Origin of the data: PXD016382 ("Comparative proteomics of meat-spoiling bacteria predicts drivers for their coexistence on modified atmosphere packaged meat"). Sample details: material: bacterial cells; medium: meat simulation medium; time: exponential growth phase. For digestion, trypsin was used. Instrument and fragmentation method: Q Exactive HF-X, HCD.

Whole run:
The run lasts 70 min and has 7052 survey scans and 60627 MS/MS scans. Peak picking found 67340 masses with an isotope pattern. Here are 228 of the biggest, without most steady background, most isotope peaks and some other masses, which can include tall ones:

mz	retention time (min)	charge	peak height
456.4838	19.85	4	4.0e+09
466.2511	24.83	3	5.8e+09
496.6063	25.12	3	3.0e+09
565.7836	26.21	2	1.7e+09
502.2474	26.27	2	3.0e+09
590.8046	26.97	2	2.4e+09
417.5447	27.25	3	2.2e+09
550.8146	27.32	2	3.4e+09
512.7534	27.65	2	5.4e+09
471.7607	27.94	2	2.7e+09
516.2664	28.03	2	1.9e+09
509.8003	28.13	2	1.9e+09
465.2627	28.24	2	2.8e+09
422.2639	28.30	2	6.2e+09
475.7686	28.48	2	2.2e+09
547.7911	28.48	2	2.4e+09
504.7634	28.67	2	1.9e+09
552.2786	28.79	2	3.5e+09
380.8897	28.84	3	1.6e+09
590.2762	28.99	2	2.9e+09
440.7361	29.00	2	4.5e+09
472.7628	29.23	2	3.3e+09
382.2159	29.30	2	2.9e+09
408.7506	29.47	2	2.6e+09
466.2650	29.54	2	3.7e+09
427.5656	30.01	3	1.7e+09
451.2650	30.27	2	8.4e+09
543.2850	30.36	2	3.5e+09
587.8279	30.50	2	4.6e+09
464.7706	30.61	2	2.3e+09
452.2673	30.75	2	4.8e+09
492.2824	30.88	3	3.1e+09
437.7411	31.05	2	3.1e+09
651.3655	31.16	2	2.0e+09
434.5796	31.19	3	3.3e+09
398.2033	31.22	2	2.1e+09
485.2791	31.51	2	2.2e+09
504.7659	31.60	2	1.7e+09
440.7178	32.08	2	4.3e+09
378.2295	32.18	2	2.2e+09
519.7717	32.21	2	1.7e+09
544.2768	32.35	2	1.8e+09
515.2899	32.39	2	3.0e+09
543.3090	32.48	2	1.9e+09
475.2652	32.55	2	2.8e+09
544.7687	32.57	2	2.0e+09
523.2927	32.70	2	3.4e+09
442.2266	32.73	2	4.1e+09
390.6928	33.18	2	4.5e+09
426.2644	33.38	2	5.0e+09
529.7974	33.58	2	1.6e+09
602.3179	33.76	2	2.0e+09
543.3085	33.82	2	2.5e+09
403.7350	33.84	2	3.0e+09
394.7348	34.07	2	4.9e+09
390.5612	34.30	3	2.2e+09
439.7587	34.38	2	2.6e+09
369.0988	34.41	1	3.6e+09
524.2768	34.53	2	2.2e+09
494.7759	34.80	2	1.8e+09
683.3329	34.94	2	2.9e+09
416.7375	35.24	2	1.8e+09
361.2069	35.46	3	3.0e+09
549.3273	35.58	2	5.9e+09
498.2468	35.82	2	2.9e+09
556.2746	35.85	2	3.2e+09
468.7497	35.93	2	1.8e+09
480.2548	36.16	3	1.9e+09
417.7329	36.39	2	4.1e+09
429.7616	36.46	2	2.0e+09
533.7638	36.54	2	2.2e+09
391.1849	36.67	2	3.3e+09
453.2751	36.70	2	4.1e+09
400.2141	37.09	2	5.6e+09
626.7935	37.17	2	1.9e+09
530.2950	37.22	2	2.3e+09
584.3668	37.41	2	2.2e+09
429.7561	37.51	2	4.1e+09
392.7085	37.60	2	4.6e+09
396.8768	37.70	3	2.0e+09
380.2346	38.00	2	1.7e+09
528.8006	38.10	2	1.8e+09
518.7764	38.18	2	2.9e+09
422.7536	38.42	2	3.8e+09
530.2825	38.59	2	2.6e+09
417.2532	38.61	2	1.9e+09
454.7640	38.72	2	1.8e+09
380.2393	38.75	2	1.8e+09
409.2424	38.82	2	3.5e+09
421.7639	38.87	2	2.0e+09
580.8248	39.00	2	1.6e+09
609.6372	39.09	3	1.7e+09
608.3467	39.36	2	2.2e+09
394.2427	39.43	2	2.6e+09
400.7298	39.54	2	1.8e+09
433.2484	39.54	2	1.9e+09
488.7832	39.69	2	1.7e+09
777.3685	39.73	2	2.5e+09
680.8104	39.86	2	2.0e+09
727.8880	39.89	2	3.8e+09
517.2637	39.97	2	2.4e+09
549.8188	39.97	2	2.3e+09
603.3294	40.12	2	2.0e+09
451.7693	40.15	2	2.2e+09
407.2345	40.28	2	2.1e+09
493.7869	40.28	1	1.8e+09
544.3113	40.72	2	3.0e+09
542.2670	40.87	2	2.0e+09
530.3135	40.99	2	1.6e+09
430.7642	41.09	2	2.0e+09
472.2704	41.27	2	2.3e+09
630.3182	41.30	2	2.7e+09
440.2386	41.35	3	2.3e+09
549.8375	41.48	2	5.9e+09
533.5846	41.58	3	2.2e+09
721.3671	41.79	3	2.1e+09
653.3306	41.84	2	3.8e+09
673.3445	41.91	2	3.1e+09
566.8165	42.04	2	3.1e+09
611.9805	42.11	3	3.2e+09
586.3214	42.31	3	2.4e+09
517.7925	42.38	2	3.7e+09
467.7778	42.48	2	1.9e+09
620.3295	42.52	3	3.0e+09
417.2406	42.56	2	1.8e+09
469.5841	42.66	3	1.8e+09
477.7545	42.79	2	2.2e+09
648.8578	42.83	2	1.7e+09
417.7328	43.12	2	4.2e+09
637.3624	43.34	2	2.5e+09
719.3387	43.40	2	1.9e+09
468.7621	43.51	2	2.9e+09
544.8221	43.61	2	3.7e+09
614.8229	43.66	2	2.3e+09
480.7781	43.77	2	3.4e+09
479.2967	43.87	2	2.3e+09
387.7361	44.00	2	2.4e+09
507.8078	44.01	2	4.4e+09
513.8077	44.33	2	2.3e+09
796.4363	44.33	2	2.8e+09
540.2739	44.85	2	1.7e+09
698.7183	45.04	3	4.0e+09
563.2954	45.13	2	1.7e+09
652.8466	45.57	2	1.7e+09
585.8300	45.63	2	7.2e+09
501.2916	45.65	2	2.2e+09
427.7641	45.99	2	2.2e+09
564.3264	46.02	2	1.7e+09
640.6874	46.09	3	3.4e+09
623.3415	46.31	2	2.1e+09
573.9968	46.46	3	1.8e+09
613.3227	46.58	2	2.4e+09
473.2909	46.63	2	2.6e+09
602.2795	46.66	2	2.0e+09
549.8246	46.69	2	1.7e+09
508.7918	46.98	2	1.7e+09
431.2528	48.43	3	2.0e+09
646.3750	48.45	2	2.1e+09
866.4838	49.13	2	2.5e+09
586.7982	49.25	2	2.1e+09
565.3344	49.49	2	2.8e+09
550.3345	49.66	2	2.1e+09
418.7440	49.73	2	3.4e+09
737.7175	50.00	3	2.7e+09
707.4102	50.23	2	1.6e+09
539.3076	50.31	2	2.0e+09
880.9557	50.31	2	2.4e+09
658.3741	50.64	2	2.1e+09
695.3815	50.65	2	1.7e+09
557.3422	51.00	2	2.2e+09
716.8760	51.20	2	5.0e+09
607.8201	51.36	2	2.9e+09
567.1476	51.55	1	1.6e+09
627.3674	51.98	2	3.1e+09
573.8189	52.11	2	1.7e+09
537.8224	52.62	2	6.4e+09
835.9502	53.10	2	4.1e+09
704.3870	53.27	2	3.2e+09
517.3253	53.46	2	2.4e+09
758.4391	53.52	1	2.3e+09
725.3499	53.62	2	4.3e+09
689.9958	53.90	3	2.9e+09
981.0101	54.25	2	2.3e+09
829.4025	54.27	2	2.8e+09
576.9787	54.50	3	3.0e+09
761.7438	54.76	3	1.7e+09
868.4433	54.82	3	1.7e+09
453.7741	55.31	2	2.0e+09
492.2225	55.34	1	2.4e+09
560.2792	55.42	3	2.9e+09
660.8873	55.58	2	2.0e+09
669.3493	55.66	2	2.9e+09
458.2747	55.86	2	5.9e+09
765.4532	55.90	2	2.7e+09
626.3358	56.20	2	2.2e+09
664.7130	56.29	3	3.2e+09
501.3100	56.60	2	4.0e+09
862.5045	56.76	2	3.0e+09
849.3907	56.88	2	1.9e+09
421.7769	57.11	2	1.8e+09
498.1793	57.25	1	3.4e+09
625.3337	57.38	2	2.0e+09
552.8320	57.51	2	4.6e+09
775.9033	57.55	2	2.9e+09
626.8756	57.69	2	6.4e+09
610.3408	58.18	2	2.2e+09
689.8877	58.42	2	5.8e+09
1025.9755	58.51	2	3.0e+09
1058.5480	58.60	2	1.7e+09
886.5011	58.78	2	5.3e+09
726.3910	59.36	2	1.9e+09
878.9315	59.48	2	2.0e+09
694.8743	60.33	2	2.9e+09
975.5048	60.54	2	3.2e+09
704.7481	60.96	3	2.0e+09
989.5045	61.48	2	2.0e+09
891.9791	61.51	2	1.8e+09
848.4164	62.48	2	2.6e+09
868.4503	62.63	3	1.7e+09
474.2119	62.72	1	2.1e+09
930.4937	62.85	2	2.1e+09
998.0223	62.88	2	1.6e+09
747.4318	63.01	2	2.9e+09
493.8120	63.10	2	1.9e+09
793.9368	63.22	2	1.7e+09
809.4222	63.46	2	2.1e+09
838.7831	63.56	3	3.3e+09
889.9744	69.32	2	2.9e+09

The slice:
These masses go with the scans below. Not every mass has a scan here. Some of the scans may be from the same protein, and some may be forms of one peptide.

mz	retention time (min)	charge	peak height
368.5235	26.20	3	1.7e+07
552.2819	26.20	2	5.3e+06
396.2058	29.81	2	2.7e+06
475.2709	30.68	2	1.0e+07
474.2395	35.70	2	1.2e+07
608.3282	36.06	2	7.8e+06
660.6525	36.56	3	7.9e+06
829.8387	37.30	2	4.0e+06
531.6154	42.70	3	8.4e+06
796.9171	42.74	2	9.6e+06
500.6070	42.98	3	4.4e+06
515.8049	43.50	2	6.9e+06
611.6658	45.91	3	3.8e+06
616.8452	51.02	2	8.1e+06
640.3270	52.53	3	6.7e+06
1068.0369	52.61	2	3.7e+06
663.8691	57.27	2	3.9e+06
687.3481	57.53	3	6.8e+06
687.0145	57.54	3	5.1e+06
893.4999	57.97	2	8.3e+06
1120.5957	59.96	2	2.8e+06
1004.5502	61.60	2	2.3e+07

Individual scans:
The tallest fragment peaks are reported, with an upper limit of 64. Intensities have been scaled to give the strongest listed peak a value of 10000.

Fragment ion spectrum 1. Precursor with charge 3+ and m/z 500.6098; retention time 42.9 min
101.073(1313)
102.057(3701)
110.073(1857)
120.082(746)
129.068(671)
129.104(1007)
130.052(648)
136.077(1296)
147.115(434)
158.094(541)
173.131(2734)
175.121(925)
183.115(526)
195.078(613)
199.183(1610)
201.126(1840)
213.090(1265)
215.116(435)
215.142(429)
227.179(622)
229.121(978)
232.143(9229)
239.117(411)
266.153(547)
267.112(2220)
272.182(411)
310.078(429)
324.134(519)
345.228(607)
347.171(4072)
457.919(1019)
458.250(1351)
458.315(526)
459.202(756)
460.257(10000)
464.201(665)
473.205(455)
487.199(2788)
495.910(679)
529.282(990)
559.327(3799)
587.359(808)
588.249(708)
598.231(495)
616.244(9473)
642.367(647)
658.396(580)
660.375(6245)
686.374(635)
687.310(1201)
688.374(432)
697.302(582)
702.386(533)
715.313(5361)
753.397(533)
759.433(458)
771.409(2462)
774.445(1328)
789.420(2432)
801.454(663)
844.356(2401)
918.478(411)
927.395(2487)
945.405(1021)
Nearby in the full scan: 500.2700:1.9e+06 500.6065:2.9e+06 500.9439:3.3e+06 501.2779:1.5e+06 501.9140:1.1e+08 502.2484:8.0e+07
Proposed peptides: {"GAPDKLFELASHSK": "highly likely"}
From: HAD-IC family P-type ATPase (KII88_06165, A0AB35FZG1)
Labelled peaks: a2 at 101.073, imm(E) at 102.057, imm(H) at 110.073, imm(F) at 120.082, b2 at 129.068, y1-18 at 129.104, y1 at 147.115, y12^3+ at 457.919, y12^3+ 13C at 458.250, y5 at 529.282, y6 at 642.367, y12^2+ at 686.374, y7-18 at 753.397, y7 at 771.409, y8 at 918.478

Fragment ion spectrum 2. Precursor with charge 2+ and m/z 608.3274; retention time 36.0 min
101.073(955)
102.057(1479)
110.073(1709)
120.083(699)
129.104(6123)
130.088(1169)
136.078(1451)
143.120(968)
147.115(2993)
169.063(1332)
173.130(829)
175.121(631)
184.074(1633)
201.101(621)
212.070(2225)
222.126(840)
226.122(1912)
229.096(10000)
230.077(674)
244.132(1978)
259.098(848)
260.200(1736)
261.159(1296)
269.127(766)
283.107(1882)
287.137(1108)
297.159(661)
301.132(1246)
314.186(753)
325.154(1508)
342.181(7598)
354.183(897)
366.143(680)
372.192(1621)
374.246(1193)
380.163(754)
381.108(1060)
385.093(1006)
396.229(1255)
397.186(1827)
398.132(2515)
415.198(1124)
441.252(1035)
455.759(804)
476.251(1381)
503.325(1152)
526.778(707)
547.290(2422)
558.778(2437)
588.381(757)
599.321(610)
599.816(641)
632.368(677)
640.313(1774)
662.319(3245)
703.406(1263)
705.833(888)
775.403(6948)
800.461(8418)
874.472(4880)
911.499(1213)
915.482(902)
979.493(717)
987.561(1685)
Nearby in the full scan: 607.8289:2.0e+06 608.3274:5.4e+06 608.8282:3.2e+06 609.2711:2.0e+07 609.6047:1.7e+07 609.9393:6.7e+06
Proposed peptides: {"NNLVIDASQNK": "almost certain"}
From: HAD-IC family P-type ATPase (KII88_06165, A0AB35FZG1)
Labelled peaks: imm(Q) at 101.073, y1-18 at 129.104, y1-17 at 130.088, y1 at 147.115, a2 at 201.101, b2-17 at 212.070, b2 at 229.096, y2-17 at 244.132, y2 at 261.159, int. ASQ-18 at 269.127, int. ASQ at 287.137, a3 at 314.186, b3-17 at 325.154, b3 at 342.181, y3-17 at 372.192, b4 at 441.252, y4 at 476.251, y5 at 547.290, p-18^2+ at 599.321, p-17^2+ at 599.816, y6 at 662.319, y7 at 775.403, y8 at 874.472, y9 at 987.561
Likely also present: EGNDMYHEM(+15.99)AESGVLK (3+, m/z 609.27): y2 at 260.200, y5 at 503.325, y6 at 632.368, y7 at 703.406, y9 at 979.493

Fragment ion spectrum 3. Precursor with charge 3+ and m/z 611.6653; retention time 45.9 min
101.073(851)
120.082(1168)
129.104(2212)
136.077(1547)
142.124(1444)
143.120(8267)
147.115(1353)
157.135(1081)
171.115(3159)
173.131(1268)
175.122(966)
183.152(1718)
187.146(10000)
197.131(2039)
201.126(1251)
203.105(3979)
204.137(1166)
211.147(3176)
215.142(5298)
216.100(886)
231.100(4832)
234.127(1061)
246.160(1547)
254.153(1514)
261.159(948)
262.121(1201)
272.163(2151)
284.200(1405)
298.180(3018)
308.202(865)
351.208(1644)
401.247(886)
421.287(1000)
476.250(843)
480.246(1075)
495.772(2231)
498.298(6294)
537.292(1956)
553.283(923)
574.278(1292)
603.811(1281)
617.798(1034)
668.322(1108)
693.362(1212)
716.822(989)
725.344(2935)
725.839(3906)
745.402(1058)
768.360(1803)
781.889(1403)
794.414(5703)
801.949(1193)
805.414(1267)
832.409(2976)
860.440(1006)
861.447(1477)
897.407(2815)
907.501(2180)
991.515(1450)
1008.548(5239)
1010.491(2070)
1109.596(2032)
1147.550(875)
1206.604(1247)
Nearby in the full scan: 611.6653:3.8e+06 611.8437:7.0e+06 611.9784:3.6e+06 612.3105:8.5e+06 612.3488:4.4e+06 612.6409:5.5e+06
Proposed peptides: {"TEIGLISQSVSDVKDNK": "highly likely"}
From: HAD-IC family P-type ATPase (KII88_06165, A0AB35FZG1)
Labelled peaks: imm(Q) at 101.073, y1-18 at 129.104, y1 at 147.115, a2 at 203.105, b2 at 231.100, y2 at 261.159, y11^2+ at 603.811, y14^2+ at 745.402, y15^2+ at 801.949, y7 at 805.414, y9 at 991.515, y11 at 1206.604
Likely also present: GITINTSHIEYETEAR (3+, m/z 611.98): b2 at 171.115, y1 at 175.122, y2 at 246.160, b3 at 272.163, y4 at 476.250, y6 at 768.360, y7 at 897.407, y8 at 1010.491, y9 at 1147.550

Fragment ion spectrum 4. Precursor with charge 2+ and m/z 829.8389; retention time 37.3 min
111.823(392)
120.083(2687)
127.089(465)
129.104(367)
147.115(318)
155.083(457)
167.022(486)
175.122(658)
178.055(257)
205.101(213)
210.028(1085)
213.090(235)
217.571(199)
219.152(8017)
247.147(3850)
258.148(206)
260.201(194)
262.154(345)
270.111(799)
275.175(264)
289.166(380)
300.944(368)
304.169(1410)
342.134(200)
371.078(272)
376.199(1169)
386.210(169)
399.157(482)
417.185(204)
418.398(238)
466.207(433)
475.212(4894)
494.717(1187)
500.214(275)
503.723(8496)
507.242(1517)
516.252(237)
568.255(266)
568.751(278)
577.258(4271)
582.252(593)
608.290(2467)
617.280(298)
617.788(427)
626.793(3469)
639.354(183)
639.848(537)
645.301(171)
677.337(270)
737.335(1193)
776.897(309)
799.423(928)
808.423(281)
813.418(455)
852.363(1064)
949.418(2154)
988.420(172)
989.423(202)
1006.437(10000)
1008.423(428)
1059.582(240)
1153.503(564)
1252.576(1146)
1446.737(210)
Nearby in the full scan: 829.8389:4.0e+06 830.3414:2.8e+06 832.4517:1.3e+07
Proposed peptides: no confident match

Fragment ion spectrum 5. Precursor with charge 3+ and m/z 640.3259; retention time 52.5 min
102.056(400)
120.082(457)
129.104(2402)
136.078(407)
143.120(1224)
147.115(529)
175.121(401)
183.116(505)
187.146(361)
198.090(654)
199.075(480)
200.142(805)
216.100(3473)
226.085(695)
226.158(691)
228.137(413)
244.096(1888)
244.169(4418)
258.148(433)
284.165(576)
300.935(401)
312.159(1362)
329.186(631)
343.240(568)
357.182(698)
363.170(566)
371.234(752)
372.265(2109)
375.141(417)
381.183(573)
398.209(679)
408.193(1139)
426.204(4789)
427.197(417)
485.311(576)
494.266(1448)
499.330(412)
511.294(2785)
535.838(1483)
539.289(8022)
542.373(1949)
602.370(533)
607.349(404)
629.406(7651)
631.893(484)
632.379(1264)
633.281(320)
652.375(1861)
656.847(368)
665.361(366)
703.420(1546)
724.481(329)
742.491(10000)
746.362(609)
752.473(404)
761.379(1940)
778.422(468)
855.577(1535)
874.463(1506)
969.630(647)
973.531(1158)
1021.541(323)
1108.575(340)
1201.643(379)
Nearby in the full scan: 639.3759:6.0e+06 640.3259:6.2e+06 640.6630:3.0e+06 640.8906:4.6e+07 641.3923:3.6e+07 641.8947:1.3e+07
Proposed peptides: {"NEMTLQDIVIGQTHYR at M+1": "more likely than not", "NEMTLQ(+0.98)DIVIGQTHYR": "less likely"}
Either deamidation, or the instrument picked a heavier isotope.
From: HAD-IC family P-type ATPase (KII88_06165, A0AB35FZG1)
Labelled peaks, assuming the first: imm(E) at 102.056, imm(Y) at 136.078, y1 at 175.121, a2 at 216.100, b2-18 at 226.085, b2 at 244.096, b3 at 375.141, y11-17^2+ at 656.847, y11^2+ at 665.361, y6 at 761.379, y7 at 874.463, y8 at 973.531, y10 at 1201.643

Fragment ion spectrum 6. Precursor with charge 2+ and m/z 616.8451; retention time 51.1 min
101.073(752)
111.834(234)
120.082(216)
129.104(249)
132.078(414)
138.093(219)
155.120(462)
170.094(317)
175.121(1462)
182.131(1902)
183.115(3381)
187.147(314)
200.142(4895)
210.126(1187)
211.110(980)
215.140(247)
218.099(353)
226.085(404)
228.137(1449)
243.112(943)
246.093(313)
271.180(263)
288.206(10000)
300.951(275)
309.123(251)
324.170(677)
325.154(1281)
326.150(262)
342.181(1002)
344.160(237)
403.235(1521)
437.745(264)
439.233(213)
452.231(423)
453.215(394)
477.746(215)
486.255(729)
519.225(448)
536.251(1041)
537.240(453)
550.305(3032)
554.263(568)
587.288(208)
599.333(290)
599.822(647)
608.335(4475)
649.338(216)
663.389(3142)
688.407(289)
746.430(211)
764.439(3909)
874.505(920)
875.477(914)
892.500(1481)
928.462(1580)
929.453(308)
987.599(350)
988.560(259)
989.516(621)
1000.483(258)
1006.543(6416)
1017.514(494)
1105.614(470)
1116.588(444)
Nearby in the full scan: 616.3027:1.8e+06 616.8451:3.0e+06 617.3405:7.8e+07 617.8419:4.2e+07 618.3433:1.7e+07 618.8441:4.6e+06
Proposed peptides: {"NMLSVEATVIR": "almost certain"}
From: HAD-IC family P-type ATPase (KII88_06165, A0AB35FZG1)
Labelled peaks: y1 at 175.121, a2 at 218.099, b2 at 246.093, y2-17 at 271.180, y2 at 288.206, p-17^2+ at 608.335, y6 at 688.407, y8 at 874.505, b9-17 at 928.462, y9 at 987.599
Likely also present: QVNQTLFDLR (2+, m/z 617.34): b2 at 228.137, b3 at 342.181, y3 at 403.235, y4 at 550.305, y5 at 663.389, y6 at 764.439, y7 at 892.500, y8 at 1006.543, y9 at 1105.614

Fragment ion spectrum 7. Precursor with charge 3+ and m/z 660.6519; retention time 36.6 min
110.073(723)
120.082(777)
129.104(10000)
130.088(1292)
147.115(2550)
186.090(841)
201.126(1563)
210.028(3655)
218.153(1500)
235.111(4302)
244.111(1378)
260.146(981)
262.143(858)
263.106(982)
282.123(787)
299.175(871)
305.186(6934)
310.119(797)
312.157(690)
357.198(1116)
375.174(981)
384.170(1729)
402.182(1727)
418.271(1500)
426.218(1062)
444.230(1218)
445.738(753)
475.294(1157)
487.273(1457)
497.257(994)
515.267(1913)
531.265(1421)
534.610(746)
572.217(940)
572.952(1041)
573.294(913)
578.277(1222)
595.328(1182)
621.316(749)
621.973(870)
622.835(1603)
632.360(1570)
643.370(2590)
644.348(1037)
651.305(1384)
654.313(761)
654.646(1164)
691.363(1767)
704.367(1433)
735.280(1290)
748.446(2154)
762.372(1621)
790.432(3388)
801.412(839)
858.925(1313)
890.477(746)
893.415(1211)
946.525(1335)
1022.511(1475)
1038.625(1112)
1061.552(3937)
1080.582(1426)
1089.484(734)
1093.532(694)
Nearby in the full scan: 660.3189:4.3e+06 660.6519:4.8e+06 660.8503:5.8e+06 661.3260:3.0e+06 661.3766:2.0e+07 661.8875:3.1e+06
Proposed peptides: {"DFDGHYPSGLKDNEVSAK at M+1": "almost certain"}
From: HAD-IC family P-type ATPase (KII88_06165, A0AB35FZG1)
Labelled peaks: imm(H) at 110.073, imm(F) at 120.082, y1-18 at 129.104, y1-17 at 130.088, y1 at 147.115, y2-17 at 201.126, y2 at 218.153, a2 at 235.111, b2 at 263.106, y3 at 305.186, int. DGH at 310.119, y8^2+ at 445.738, y15^3+ at 534.610, b5 at 572.217, y16^3+ at 572.952, y17^3+ at 621.973, y12^2+ at 622.835, p-18^3+ at 654.313, p-17^3+ at 654.646, y13^2+ at 704.367, b6 at 735.280, y7 at 762.372, y15^2+ at 801.412, y16^2+ at 858.925, b10 at 1089.484

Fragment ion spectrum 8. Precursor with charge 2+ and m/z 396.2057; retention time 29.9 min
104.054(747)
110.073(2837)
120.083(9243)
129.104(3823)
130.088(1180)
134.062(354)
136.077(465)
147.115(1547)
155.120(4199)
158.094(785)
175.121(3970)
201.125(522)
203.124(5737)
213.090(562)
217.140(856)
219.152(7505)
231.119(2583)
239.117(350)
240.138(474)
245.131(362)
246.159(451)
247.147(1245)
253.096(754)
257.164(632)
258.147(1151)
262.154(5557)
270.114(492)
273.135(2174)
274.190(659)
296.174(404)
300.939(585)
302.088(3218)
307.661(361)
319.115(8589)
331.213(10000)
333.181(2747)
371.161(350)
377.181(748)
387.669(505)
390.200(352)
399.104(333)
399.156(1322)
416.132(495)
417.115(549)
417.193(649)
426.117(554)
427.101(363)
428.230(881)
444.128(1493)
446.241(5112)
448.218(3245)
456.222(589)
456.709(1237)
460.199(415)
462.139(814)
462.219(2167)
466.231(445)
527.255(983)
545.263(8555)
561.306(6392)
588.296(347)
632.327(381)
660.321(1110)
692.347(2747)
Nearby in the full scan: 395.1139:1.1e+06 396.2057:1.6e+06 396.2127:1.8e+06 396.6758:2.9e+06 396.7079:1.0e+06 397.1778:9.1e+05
Proposed peptides: {"VFPDGEK": "about even"}
From: Nucleoside triphosphate/diphosphate phosphatase (KII88_01125, A0AB35FWZ2), if the peptide is right
Labelled peaks: imm(F) at 120.083, y1-18 at 129.104, y1-17 at 130.088, y1 at 147.115, a2 at 219.152, b2 at 247.147, y2-18 at 258.147, y5^2+ at 273.135, y3 at 333.181, int. PDGE at 399.156, y5-18 at 527.255, y5 at 545.263

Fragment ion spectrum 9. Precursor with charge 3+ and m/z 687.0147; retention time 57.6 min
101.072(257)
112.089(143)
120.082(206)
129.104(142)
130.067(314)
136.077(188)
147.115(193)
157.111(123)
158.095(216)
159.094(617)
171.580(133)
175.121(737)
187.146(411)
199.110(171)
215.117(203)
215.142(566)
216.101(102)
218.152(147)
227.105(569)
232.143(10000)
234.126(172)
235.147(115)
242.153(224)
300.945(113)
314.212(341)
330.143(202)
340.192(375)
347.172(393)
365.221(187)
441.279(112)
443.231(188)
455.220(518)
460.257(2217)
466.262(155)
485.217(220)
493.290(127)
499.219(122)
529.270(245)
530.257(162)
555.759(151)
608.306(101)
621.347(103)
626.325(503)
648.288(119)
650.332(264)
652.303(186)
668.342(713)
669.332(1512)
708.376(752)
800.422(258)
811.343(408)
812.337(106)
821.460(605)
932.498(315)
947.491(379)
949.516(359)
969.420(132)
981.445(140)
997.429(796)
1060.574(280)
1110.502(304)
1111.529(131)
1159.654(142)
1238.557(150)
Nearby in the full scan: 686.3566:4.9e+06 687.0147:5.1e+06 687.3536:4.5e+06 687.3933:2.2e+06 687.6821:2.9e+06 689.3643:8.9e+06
Proposed peptides: {"NFDRDYWLQLSQQFAK": "almost certain"}
From: HAD-IC family P-type ATPase (KII88_06165, A0AB35FZG1)
Labelled peaks: imm(Q) at 101.072, imm(R-17) at 112.089, imm(F) at 120.082, y1-18 at 129.104, imm(Y) at 136.077, y1 at 147.115, imm(W) at 159.094, y2 at 218.152, a2 at 234.126, y3 at 365.221, y8-18^2+ at 466.262, y4 at 493.290, b7^2+ at 499.219, b8^2+ at 555.759, y5 at 621.347, b5 at 648.288, y6 at 708.376, b6 at 811.343, y7 at 821.460, y8-17 at 932.498, y8 at 949.516, b7 at 997.429, b8 at 1110.502, b9 at 1238.557
Likely also present: TLVLFLPAQEDK (2+, m/z 687.40): b2 at 215.142, b3 at 314.212, y7 at 800.422, y8 at 947.491, y9 at 1060.574, y10 at 1159.654

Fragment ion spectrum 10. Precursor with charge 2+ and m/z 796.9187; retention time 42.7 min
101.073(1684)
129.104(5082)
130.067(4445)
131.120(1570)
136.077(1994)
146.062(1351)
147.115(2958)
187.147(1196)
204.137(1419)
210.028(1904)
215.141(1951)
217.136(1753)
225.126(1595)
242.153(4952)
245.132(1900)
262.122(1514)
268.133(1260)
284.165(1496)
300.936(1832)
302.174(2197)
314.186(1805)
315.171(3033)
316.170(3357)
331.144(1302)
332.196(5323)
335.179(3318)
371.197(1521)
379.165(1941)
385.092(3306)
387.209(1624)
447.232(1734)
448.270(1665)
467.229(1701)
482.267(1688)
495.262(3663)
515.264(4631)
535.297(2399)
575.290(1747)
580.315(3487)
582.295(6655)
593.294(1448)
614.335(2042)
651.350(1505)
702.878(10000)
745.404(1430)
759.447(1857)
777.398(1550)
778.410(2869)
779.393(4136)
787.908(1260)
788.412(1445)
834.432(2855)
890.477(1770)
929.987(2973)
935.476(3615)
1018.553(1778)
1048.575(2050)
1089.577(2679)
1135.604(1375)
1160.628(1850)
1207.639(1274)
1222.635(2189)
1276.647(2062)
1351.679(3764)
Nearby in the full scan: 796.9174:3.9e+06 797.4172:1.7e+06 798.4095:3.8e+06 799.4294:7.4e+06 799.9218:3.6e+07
Proposed peptides: {"IQESSLTGESDSVLK": "almost certain"}
From: HAD-IC family P-type ATPase (KII88_06165, A0AB35FZG1)
Labelled peaks: imm(Q) at 101.073, y1-18 at 129.104, y1 at 147.115, b2-17 at 225.126, b2 at 242.153, b3 at 371.197, y7 at 777.398, p-18^2+ at 787.908, p-17^2+ at 788.412, y8 at 834.432, y9 at 935.476, y10 at 1048.575, y11 at 1135.604, y12 at 1222.635, y13 at 1351.679

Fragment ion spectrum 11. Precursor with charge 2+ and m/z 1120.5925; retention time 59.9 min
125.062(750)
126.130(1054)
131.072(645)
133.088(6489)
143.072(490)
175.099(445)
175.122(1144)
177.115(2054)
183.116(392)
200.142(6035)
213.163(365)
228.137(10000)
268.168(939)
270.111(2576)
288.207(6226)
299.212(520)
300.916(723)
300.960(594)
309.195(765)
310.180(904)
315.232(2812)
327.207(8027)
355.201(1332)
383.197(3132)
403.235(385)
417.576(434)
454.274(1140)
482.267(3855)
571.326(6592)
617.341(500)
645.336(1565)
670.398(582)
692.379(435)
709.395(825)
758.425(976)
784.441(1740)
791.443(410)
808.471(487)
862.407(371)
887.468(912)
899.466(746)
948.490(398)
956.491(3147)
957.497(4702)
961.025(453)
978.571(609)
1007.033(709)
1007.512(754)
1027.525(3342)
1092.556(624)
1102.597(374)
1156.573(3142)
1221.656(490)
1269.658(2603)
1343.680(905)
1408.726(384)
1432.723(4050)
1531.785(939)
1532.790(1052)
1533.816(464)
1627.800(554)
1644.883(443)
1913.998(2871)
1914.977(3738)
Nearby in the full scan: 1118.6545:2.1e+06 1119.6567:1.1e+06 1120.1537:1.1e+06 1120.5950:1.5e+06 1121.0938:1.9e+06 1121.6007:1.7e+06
Proposed peptides: {"NLVPGDLVYLEAGDNVPADLR": "almost certain"}
From: HAD-IC family P-type ATPase (KII88_06165, A0AB35FZG1)
Labelled peaks: y1 at 175.122, a2 at 200.142, int. LV at 213.163, b2 at 228.137, int. VPA at 268.168, int. PGD at 270.111, y2 at 288.207, a3 at 299.212, b3-18 at 309.195, b3-17 at 310.180, b3 at 327.207, int. PGDL at 383.197, y3 at 403.235, int. PGDLV at 482.267, y5 at 571.326, int. PGDLVY at 645.336, y6 at 670.398, b7 at 709.395, y7 at 784.441, b8-17 at 791.443, b8 at 808.471, y8 at 899.466, y18-18^2+ at 948.490, y9 at 956.491, y18^2+ at 957.497, y19^2+ at 1007.033, y10 at 1027.525, y11 at 1156.573, y12 at 1269.658, y13 at 1432.723, y14 at 1531.785, y14 13C at 1532.790, y15 at 1644.883, y18 at 1913.998

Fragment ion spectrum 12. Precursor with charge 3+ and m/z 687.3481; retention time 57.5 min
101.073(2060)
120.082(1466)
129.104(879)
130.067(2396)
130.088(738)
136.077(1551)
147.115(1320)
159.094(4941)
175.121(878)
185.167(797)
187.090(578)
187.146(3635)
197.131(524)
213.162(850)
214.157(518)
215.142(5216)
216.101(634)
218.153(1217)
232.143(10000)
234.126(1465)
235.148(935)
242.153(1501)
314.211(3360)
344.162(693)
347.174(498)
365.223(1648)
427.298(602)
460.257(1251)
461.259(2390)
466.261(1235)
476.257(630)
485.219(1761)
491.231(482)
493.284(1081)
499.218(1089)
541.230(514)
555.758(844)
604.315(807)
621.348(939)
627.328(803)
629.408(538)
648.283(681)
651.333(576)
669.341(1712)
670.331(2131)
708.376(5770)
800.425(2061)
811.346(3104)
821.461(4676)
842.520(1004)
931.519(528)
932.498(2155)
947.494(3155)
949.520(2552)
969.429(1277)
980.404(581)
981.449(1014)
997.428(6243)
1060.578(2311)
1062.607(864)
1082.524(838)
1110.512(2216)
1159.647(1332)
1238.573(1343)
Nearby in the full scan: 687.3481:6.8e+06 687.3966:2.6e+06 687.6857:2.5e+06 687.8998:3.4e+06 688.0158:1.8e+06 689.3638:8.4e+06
Proposed peptides: {"NFDRDYWLQLSQQFAK at M+1": "almost certain"}
From: HAD-IC family P-type ATPase (KII88_06165, A0AB35FZG1)
Labelled peaks: imm(Q) at 101.073, imm(F) at 120.082, y1-18 at 129.104, y1-17 at 130.088, imm(Y) at 136.077, y1 at 147.115, imm(W) at 159.094, int. LQ-28 at 214.157, int. SQ at 216.101, y2 at 218.153, a2 at 234.126, int. LQ at 242.153, int. SQQ at 344.162, int. QFA at 347.174, y3 at 365.223, y8-18^2+ at 466.261, y4-17 at 476.257, int. SQQF at 491.231, y4 at 493.284, b7^2+ at 499.218, b8^2+ at 555.758, y5-17 at 604.315, y5 at 621.348, b5 at 648.283, y6 at 708.376, b6 at 811.346, y7 at 821.461, y8-18 at 931.519, y8-17 at 932.498, y8 at 949.520, a7 at 969.429, b7-17 at 980.404, b7 at 997.428, y9 at 1062.607, a8 at 1082.524, b8 at 1110.512, b9 at 1238.573

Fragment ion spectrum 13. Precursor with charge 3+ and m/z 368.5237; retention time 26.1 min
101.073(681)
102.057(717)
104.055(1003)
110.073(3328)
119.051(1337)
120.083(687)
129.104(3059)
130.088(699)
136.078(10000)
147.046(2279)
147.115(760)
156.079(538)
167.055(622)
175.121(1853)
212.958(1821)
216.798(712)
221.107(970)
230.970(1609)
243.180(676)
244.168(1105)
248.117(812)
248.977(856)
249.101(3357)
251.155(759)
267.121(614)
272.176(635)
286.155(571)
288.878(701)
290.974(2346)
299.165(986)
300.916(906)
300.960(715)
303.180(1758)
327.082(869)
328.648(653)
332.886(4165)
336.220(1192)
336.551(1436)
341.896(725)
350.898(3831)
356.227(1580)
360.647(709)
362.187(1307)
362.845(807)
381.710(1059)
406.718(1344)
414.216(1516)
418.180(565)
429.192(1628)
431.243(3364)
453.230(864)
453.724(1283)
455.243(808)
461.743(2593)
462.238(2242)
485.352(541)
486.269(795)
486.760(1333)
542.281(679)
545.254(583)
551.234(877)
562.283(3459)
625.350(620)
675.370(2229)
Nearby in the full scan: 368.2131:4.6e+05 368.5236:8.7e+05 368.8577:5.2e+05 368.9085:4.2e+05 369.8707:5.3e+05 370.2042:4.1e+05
Proposed peptides: {"YQHLMQQR": "almost certain"}
From: Nucleoside triphosphate/diphosphate phosphatase (KII88_01125, A0AB35FWZ2)
Labelled peaks: imm(Q) at 101.073, imm(M) at 104.055, imm(H) at 110.073, imm(Y) at 136.078, y1 at 175.121, y2-17 at 286.155, y2 at 303.180, b5-17^2+ at 328.648, p-17^3+ at 362.845, y6^2+ at 406.718, y3-17 at 414.216, b3 at 429.192, y3 at 431.243, y7-17^2+ at 462.238, b4 at 542.281, y4-17 at 545.254, y4 at 562.283, y5 at 675.370

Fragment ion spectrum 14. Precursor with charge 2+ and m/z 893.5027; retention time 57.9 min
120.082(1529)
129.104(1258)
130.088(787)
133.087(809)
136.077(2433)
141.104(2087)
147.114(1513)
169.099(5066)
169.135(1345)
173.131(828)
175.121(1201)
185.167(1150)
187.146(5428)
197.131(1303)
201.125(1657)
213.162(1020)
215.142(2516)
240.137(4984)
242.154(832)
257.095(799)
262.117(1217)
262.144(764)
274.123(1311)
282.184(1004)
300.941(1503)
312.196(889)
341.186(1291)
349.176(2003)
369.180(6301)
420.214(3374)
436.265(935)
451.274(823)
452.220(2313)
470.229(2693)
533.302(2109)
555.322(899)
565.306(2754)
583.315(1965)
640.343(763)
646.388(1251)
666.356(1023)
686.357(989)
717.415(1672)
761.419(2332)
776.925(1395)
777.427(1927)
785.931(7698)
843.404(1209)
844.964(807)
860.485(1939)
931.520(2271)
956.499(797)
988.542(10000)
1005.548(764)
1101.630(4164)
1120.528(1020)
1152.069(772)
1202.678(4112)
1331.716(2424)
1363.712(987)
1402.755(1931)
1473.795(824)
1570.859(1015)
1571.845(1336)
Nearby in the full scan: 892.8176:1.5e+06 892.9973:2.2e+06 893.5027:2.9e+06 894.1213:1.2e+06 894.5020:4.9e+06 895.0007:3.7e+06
Proposed peptides: {"TLPAAETLGAVDIIASDK at M+1": "almost certain"}
From: HAD-IC family P-type ATPase (KII88_06165, A0AB35FZG1)
Labelled peaks: y1-18 at 129.104, y1-17 at 130.088, int. PA-28 at 141.104, y1 at 147.114, int. PA at 169.099, a2 at 187.146, b2-18 at 197.131, b2 at 215.142, int. PAA at 240.137, int. LGA at 242.154, y2 at 262.144, int. LPA at 282.184, b3 at 312.196, y3 at 349.176, int. PAAE at 369.180, y4 at 420.214, b5-18 at 436.265, int. PAAET at 470.229, y5 at 533.302, a6 at 555.322, b6-18 at 565.306, b6 at 583.315, y6 at 646.388, y7 at 761.419, y16-18^2+ at 776.925, y16-18^2+ 13C at 777.427, y16^2+ at 785.931, y8 at 860.485, y9 at 931.520, y10 at 988.542, y11 at 1101.630, y12 at 1202.678, y13 at 1331.716, y14 at 1402.755, y15 at 1473.795, y16 at 1570.859

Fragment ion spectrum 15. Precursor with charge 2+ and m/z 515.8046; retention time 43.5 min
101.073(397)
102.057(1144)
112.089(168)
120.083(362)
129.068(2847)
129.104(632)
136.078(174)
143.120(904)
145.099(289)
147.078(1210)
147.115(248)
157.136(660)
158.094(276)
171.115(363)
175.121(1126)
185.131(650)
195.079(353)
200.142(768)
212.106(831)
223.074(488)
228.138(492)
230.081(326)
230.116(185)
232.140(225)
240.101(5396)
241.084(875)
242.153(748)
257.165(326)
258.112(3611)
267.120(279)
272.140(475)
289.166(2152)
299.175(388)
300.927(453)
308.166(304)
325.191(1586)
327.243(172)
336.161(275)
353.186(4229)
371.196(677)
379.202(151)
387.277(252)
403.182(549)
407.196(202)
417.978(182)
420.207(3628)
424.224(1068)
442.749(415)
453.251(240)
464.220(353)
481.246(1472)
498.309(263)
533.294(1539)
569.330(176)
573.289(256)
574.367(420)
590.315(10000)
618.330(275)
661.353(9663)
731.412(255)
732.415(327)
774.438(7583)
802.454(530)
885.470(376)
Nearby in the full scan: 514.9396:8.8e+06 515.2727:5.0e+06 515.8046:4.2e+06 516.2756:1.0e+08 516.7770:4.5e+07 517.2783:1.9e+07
Proposed peptides: {"KT(-18.01)SAKLMNR": "about even", "KTS(-18.01)AKLMNR": "less likely"}
Positional isomers that this scan does not fully resolve.
From: HAD-IC family P-type ATPase (KII88_06165, A0AB35FZG1), if the peptide is right
Labelled peaks, assuming the first: imm(R-17) at 112.089, y1-17 at 158.094, y1 at 175.121, y2-17 at 272.140, y2 at 289.166, b3 at 299.175, b4-17 at 353.186, y3-17 at 403.182, y3 at 420.207, y8-18^2+ at 442.749, b5 at 498.309, y4 at 533.294, y8-17 at 885.470

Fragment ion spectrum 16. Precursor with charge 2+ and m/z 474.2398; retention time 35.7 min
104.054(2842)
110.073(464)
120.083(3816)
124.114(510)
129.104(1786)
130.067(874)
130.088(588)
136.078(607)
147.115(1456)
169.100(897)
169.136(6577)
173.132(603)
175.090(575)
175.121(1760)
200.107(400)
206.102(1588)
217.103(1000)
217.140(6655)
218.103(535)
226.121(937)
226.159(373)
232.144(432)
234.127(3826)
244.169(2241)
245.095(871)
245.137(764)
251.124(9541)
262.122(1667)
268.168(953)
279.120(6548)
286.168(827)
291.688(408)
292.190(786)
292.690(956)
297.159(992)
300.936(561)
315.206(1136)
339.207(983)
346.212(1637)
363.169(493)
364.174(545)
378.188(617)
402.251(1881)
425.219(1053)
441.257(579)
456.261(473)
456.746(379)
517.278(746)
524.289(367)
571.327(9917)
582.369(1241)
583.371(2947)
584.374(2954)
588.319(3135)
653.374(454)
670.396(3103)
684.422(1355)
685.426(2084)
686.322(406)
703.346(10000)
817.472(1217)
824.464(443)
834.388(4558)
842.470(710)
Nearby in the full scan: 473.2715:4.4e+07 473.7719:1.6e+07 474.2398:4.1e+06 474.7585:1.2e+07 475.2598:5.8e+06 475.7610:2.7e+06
Proposed peptides: {"IMDADNLR": "almost certain"}
From: HAD-IC family P-type ATPase (KII88_06165, A0AB35FZG1)
Labelled peaks: imm(M) at 104.054, y1 at 175.121, a2 at 217.140, b2 at 245.137, y3 at 402.251, y4 at 517.278, y5 at 588.319, y6-17 at 686.322, y6 at 703.346, y7 at 834.388
Likely also present: MFVPQAQK (2+, m/z 474.76): y1 at 147.115, b2 at 279.120, y3 at 346.212, b3 at 378.188, y5 at 571.327, y6 at 670.396, y7 at 817.472

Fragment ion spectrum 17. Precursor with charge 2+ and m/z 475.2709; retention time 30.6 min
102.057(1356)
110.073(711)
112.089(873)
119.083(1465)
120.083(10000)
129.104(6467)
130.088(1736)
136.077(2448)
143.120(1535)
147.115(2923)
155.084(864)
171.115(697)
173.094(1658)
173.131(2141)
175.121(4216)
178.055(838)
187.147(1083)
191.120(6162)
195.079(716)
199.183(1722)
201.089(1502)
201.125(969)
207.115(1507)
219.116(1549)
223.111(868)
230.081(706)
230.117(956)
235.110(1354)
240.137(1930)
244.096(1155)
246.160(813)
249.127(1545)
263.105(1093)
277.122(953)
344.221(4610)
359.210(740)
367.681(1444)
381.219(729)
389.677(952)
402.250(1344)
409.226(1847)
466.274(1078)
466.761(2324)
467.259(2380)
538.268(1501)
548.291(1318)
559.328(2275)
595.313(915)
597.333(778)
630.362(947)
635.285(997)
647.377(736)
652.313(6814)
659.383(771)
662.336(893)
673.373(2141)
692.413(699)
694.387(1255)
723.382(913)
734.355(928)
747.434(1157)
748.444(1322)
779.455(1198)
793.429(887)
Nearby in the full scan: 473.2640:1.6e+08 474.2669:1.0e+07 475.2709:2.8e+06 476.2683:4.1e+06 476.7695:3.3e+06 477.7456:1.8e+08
Proposed peptides: {"RLYDNIR": "highly likely"}
From: HAD-IC family P-type ATPase (KII88_06165, A0AB35FZG1)
Labelled peaks: imm(R-17) at 112.089, imm(Y) at 136.077, y1 at 175.121, y3 at 402.250, p-17^2+ at 466.761, p-17^2+ 13C at 467.259, b4 at 548.291, b5 at 662.336, y6 at 793.429

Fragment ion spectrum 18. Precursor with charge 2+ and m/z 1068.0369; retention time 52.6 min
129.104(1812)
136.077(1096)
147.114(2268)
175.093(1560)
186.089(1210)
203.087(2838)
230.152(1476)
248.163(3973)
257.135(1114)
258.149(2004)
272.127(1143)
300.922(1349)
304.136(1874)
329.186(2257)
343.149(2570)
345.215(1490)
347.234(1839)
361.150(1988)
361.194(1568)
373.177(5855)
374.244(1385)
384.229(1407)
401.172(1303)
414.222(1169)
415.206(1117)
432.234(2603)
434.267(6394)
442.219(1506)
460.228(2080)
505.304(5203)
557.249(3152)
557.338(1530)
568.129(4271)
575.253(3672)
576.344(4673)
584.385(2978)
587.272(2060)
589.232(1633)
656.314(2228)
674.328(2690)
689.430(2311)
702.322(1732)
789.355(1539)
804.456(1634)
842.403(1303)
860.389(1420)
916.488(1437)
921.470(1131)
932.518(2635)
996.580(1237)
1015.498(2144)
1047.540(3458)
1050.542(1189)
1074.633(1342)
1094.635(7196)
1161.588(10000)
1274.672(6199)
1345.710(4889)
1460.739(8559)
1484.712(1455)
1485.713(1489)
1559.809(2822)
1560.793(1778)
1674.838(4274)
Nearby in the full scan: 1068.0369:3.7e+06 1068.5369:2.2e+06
Proposed peptides: {"AMTGVDVDALNDQDLAASVTK at M+1": "almost certain"}
From: HAD-IC family P-type ATPase (KII88_06165, A0AB35FZG1)
Labelled peaks: y1-18 at 129.104, y1 at 147.114, a2 at 175.093, b2 at 203.087, y2-18 at 230.152, y2 at 248.163, int. TGV at 258.149, int. GVD at 272.127, b3 at 304.136, int. AASV at 329.186, b4-18 at 343.149, y3 at 347.234, int. TGVD at 373.177, int. DVDA at 401.172, a5 at 432.234, y4 at 434.267, b5-18 at 442.219, b5 at 460.228, y5 at 505.304, b6-18 at 557.249, b6 at 575.253, y6 at 576.344, b7-18 at 656.314, b7 at 674.328, y7 at 689.430, b8 at 789.355, y8 at 804.456, b9 at 860.389, y9 at 932.518, y10 at 1047.540, y11 at 1161.588, y12 at 1274.672, y13 at 1345.710, y14 at 1460.739, y15 at 1559.809, y16 at 1674.838

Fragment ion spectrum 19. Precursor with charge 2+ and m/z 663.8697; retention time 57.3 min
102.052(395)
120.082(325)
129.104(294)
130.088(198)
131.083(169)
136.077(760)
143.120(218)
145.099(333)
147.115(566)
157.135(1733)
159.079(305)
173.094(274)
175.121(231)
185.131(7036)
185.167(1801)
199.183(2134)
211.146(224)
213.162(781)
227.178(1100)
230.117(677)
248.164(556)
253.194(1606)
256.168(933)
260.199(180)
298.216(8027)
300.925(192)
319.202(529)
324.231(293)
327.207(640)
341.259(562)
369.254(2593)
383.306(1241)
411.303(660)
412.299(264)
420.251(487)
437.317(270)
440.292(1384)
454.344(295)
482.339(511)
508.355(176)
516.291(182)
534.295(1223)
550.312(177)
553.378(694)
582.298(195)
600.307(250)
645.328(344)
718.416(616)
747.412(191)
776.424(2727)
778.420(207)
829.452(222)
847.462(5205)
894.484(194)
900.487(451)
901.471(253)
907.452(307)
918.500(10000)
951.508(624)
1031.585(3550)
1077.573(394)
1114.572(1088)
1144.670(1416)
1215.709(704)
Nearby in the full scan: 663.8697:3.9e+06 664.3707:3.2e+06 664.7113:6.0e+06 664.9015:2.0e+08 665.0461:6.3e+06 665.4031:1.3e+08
Proposed peptides: {"VIYGFNEMLLK": "highly likely"}
From: HAD-IC family P-type ATPase (KII88_06165, A0AB35FZG1)
Labelled peaks: imm(F) at 120.082, y1-18 at 129.104, y1-17 at 130.088, imm(Y) at 136.077, y1 at 147.115, a2 at 185.167, b2 at 213.162, y2 at 260.199, y6 at 747.412, y7 at 894.484, y8 at 951.508, y9 at 1114.572

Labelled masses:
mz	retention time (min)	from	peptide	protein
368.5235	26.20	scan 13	YQHLMQQR	Nucleoside triphosphate/diphosphate phosphatase (A0AB35FWZ2)
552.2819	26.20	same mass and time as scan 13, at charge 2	YQHLMQQR	Nucleoside triphosphate/diphosphate phosphatase (A0AB35FWZ2)
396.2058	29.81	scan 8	VFPDGEK (uncertain)	Nucleoside triphosphate/diphosphate phosphatase (A0AB35FWZ2), if the peptide is right
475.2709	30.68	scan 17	RLYDNIR	HAD-IC family P-type ATPase (A0AB35FZG1)
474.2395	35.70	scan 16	IMDADNLR	HAD-IC family P-type ATPase (A0AB35FZG1)
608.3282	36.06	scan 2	NNLVIDASQNK	HAD-IC family P-type ATPase (A0AB35FZG1)
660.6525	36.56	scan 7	DFDGHYPSGLKDNEVSAK at M+1	HAD-IC family P-type ATPase (A0AB35FZG1)
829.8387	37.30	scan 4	unknown	-
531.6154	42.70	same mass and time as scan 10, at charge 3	IQESSLTGESDSVLK	HAD-IC family P-type ATPase (A0AB35FZG1)
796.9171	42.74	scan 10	IQESSLTGESDSVLK	HAD-IC family P-type ATPase (A0AB35FZG1)
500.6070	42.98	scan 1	GAPDKLFELASHSK	HAD-IC family P-type ATPase (A0AB35FZG1)
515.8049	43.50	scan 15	KT(-18.01)SAKLMNR (only a guess)	HAD-IC family P-type ATPase (A0AB35FZG1), if the peptide is right
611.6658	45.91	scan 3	TEIGLISQSVSDVKDNK	HAD-IC family P-type ATPase (A0AB35FZG1)
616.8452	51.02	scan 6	NMLSVEATVIR	HAD-IC family P-type ATPase (A0AB35FZG1)
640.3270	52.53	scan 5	NEMTLQDIVIGQTHYR at M+1 (uncertain)	HAD-IC family P-type ATPase (A0AB35FZG1)
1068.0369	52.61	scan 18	AMTGVDVDALNDQDLAASVTK at M+1	HAD-IC family P-type ATPase (A0AB35FZG1)
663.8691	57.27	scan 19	VIYGFNEMLLK	HAD-IC family P-type ATPase (A0AB35FZG1)
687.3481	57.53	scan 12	NFDRDYWLQLSQQFAK at M+1	HAD-IC family P-type ATPase (A0AB35FZG1)
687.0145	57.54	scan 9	NFDRDYWLQLSQQFAK	HAD-IC family P-type ATPase (A0AB35FZG1)
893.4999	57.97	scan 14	TLPAAETLGAVDIIASDK at M+1	HAD-IC family P-type ATPase (A0AB35FZG1)
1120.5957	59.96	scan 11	NLVPGDLVYLEAGDNVPADLR	HAD-IC family P-type ATPase (A0AB35FZG1)
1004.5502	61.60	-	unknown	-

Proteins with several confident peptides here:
- Scans 1, 2, 3, 5, 6, 7, 9, 10, 11, 12, 14, 16, 17, 18 and 19: 14 peptides of HAD-IC family P-type ATPase (KII88_06165, A0AB35FZG1). These scans cover residues 30-47, 49-59, 125-135, 146-189, 229-245, 325-342, 349-364, 379-389, 471-500, 586-606 and 687-693 of its 896 residues. Scan 15 may belong here too.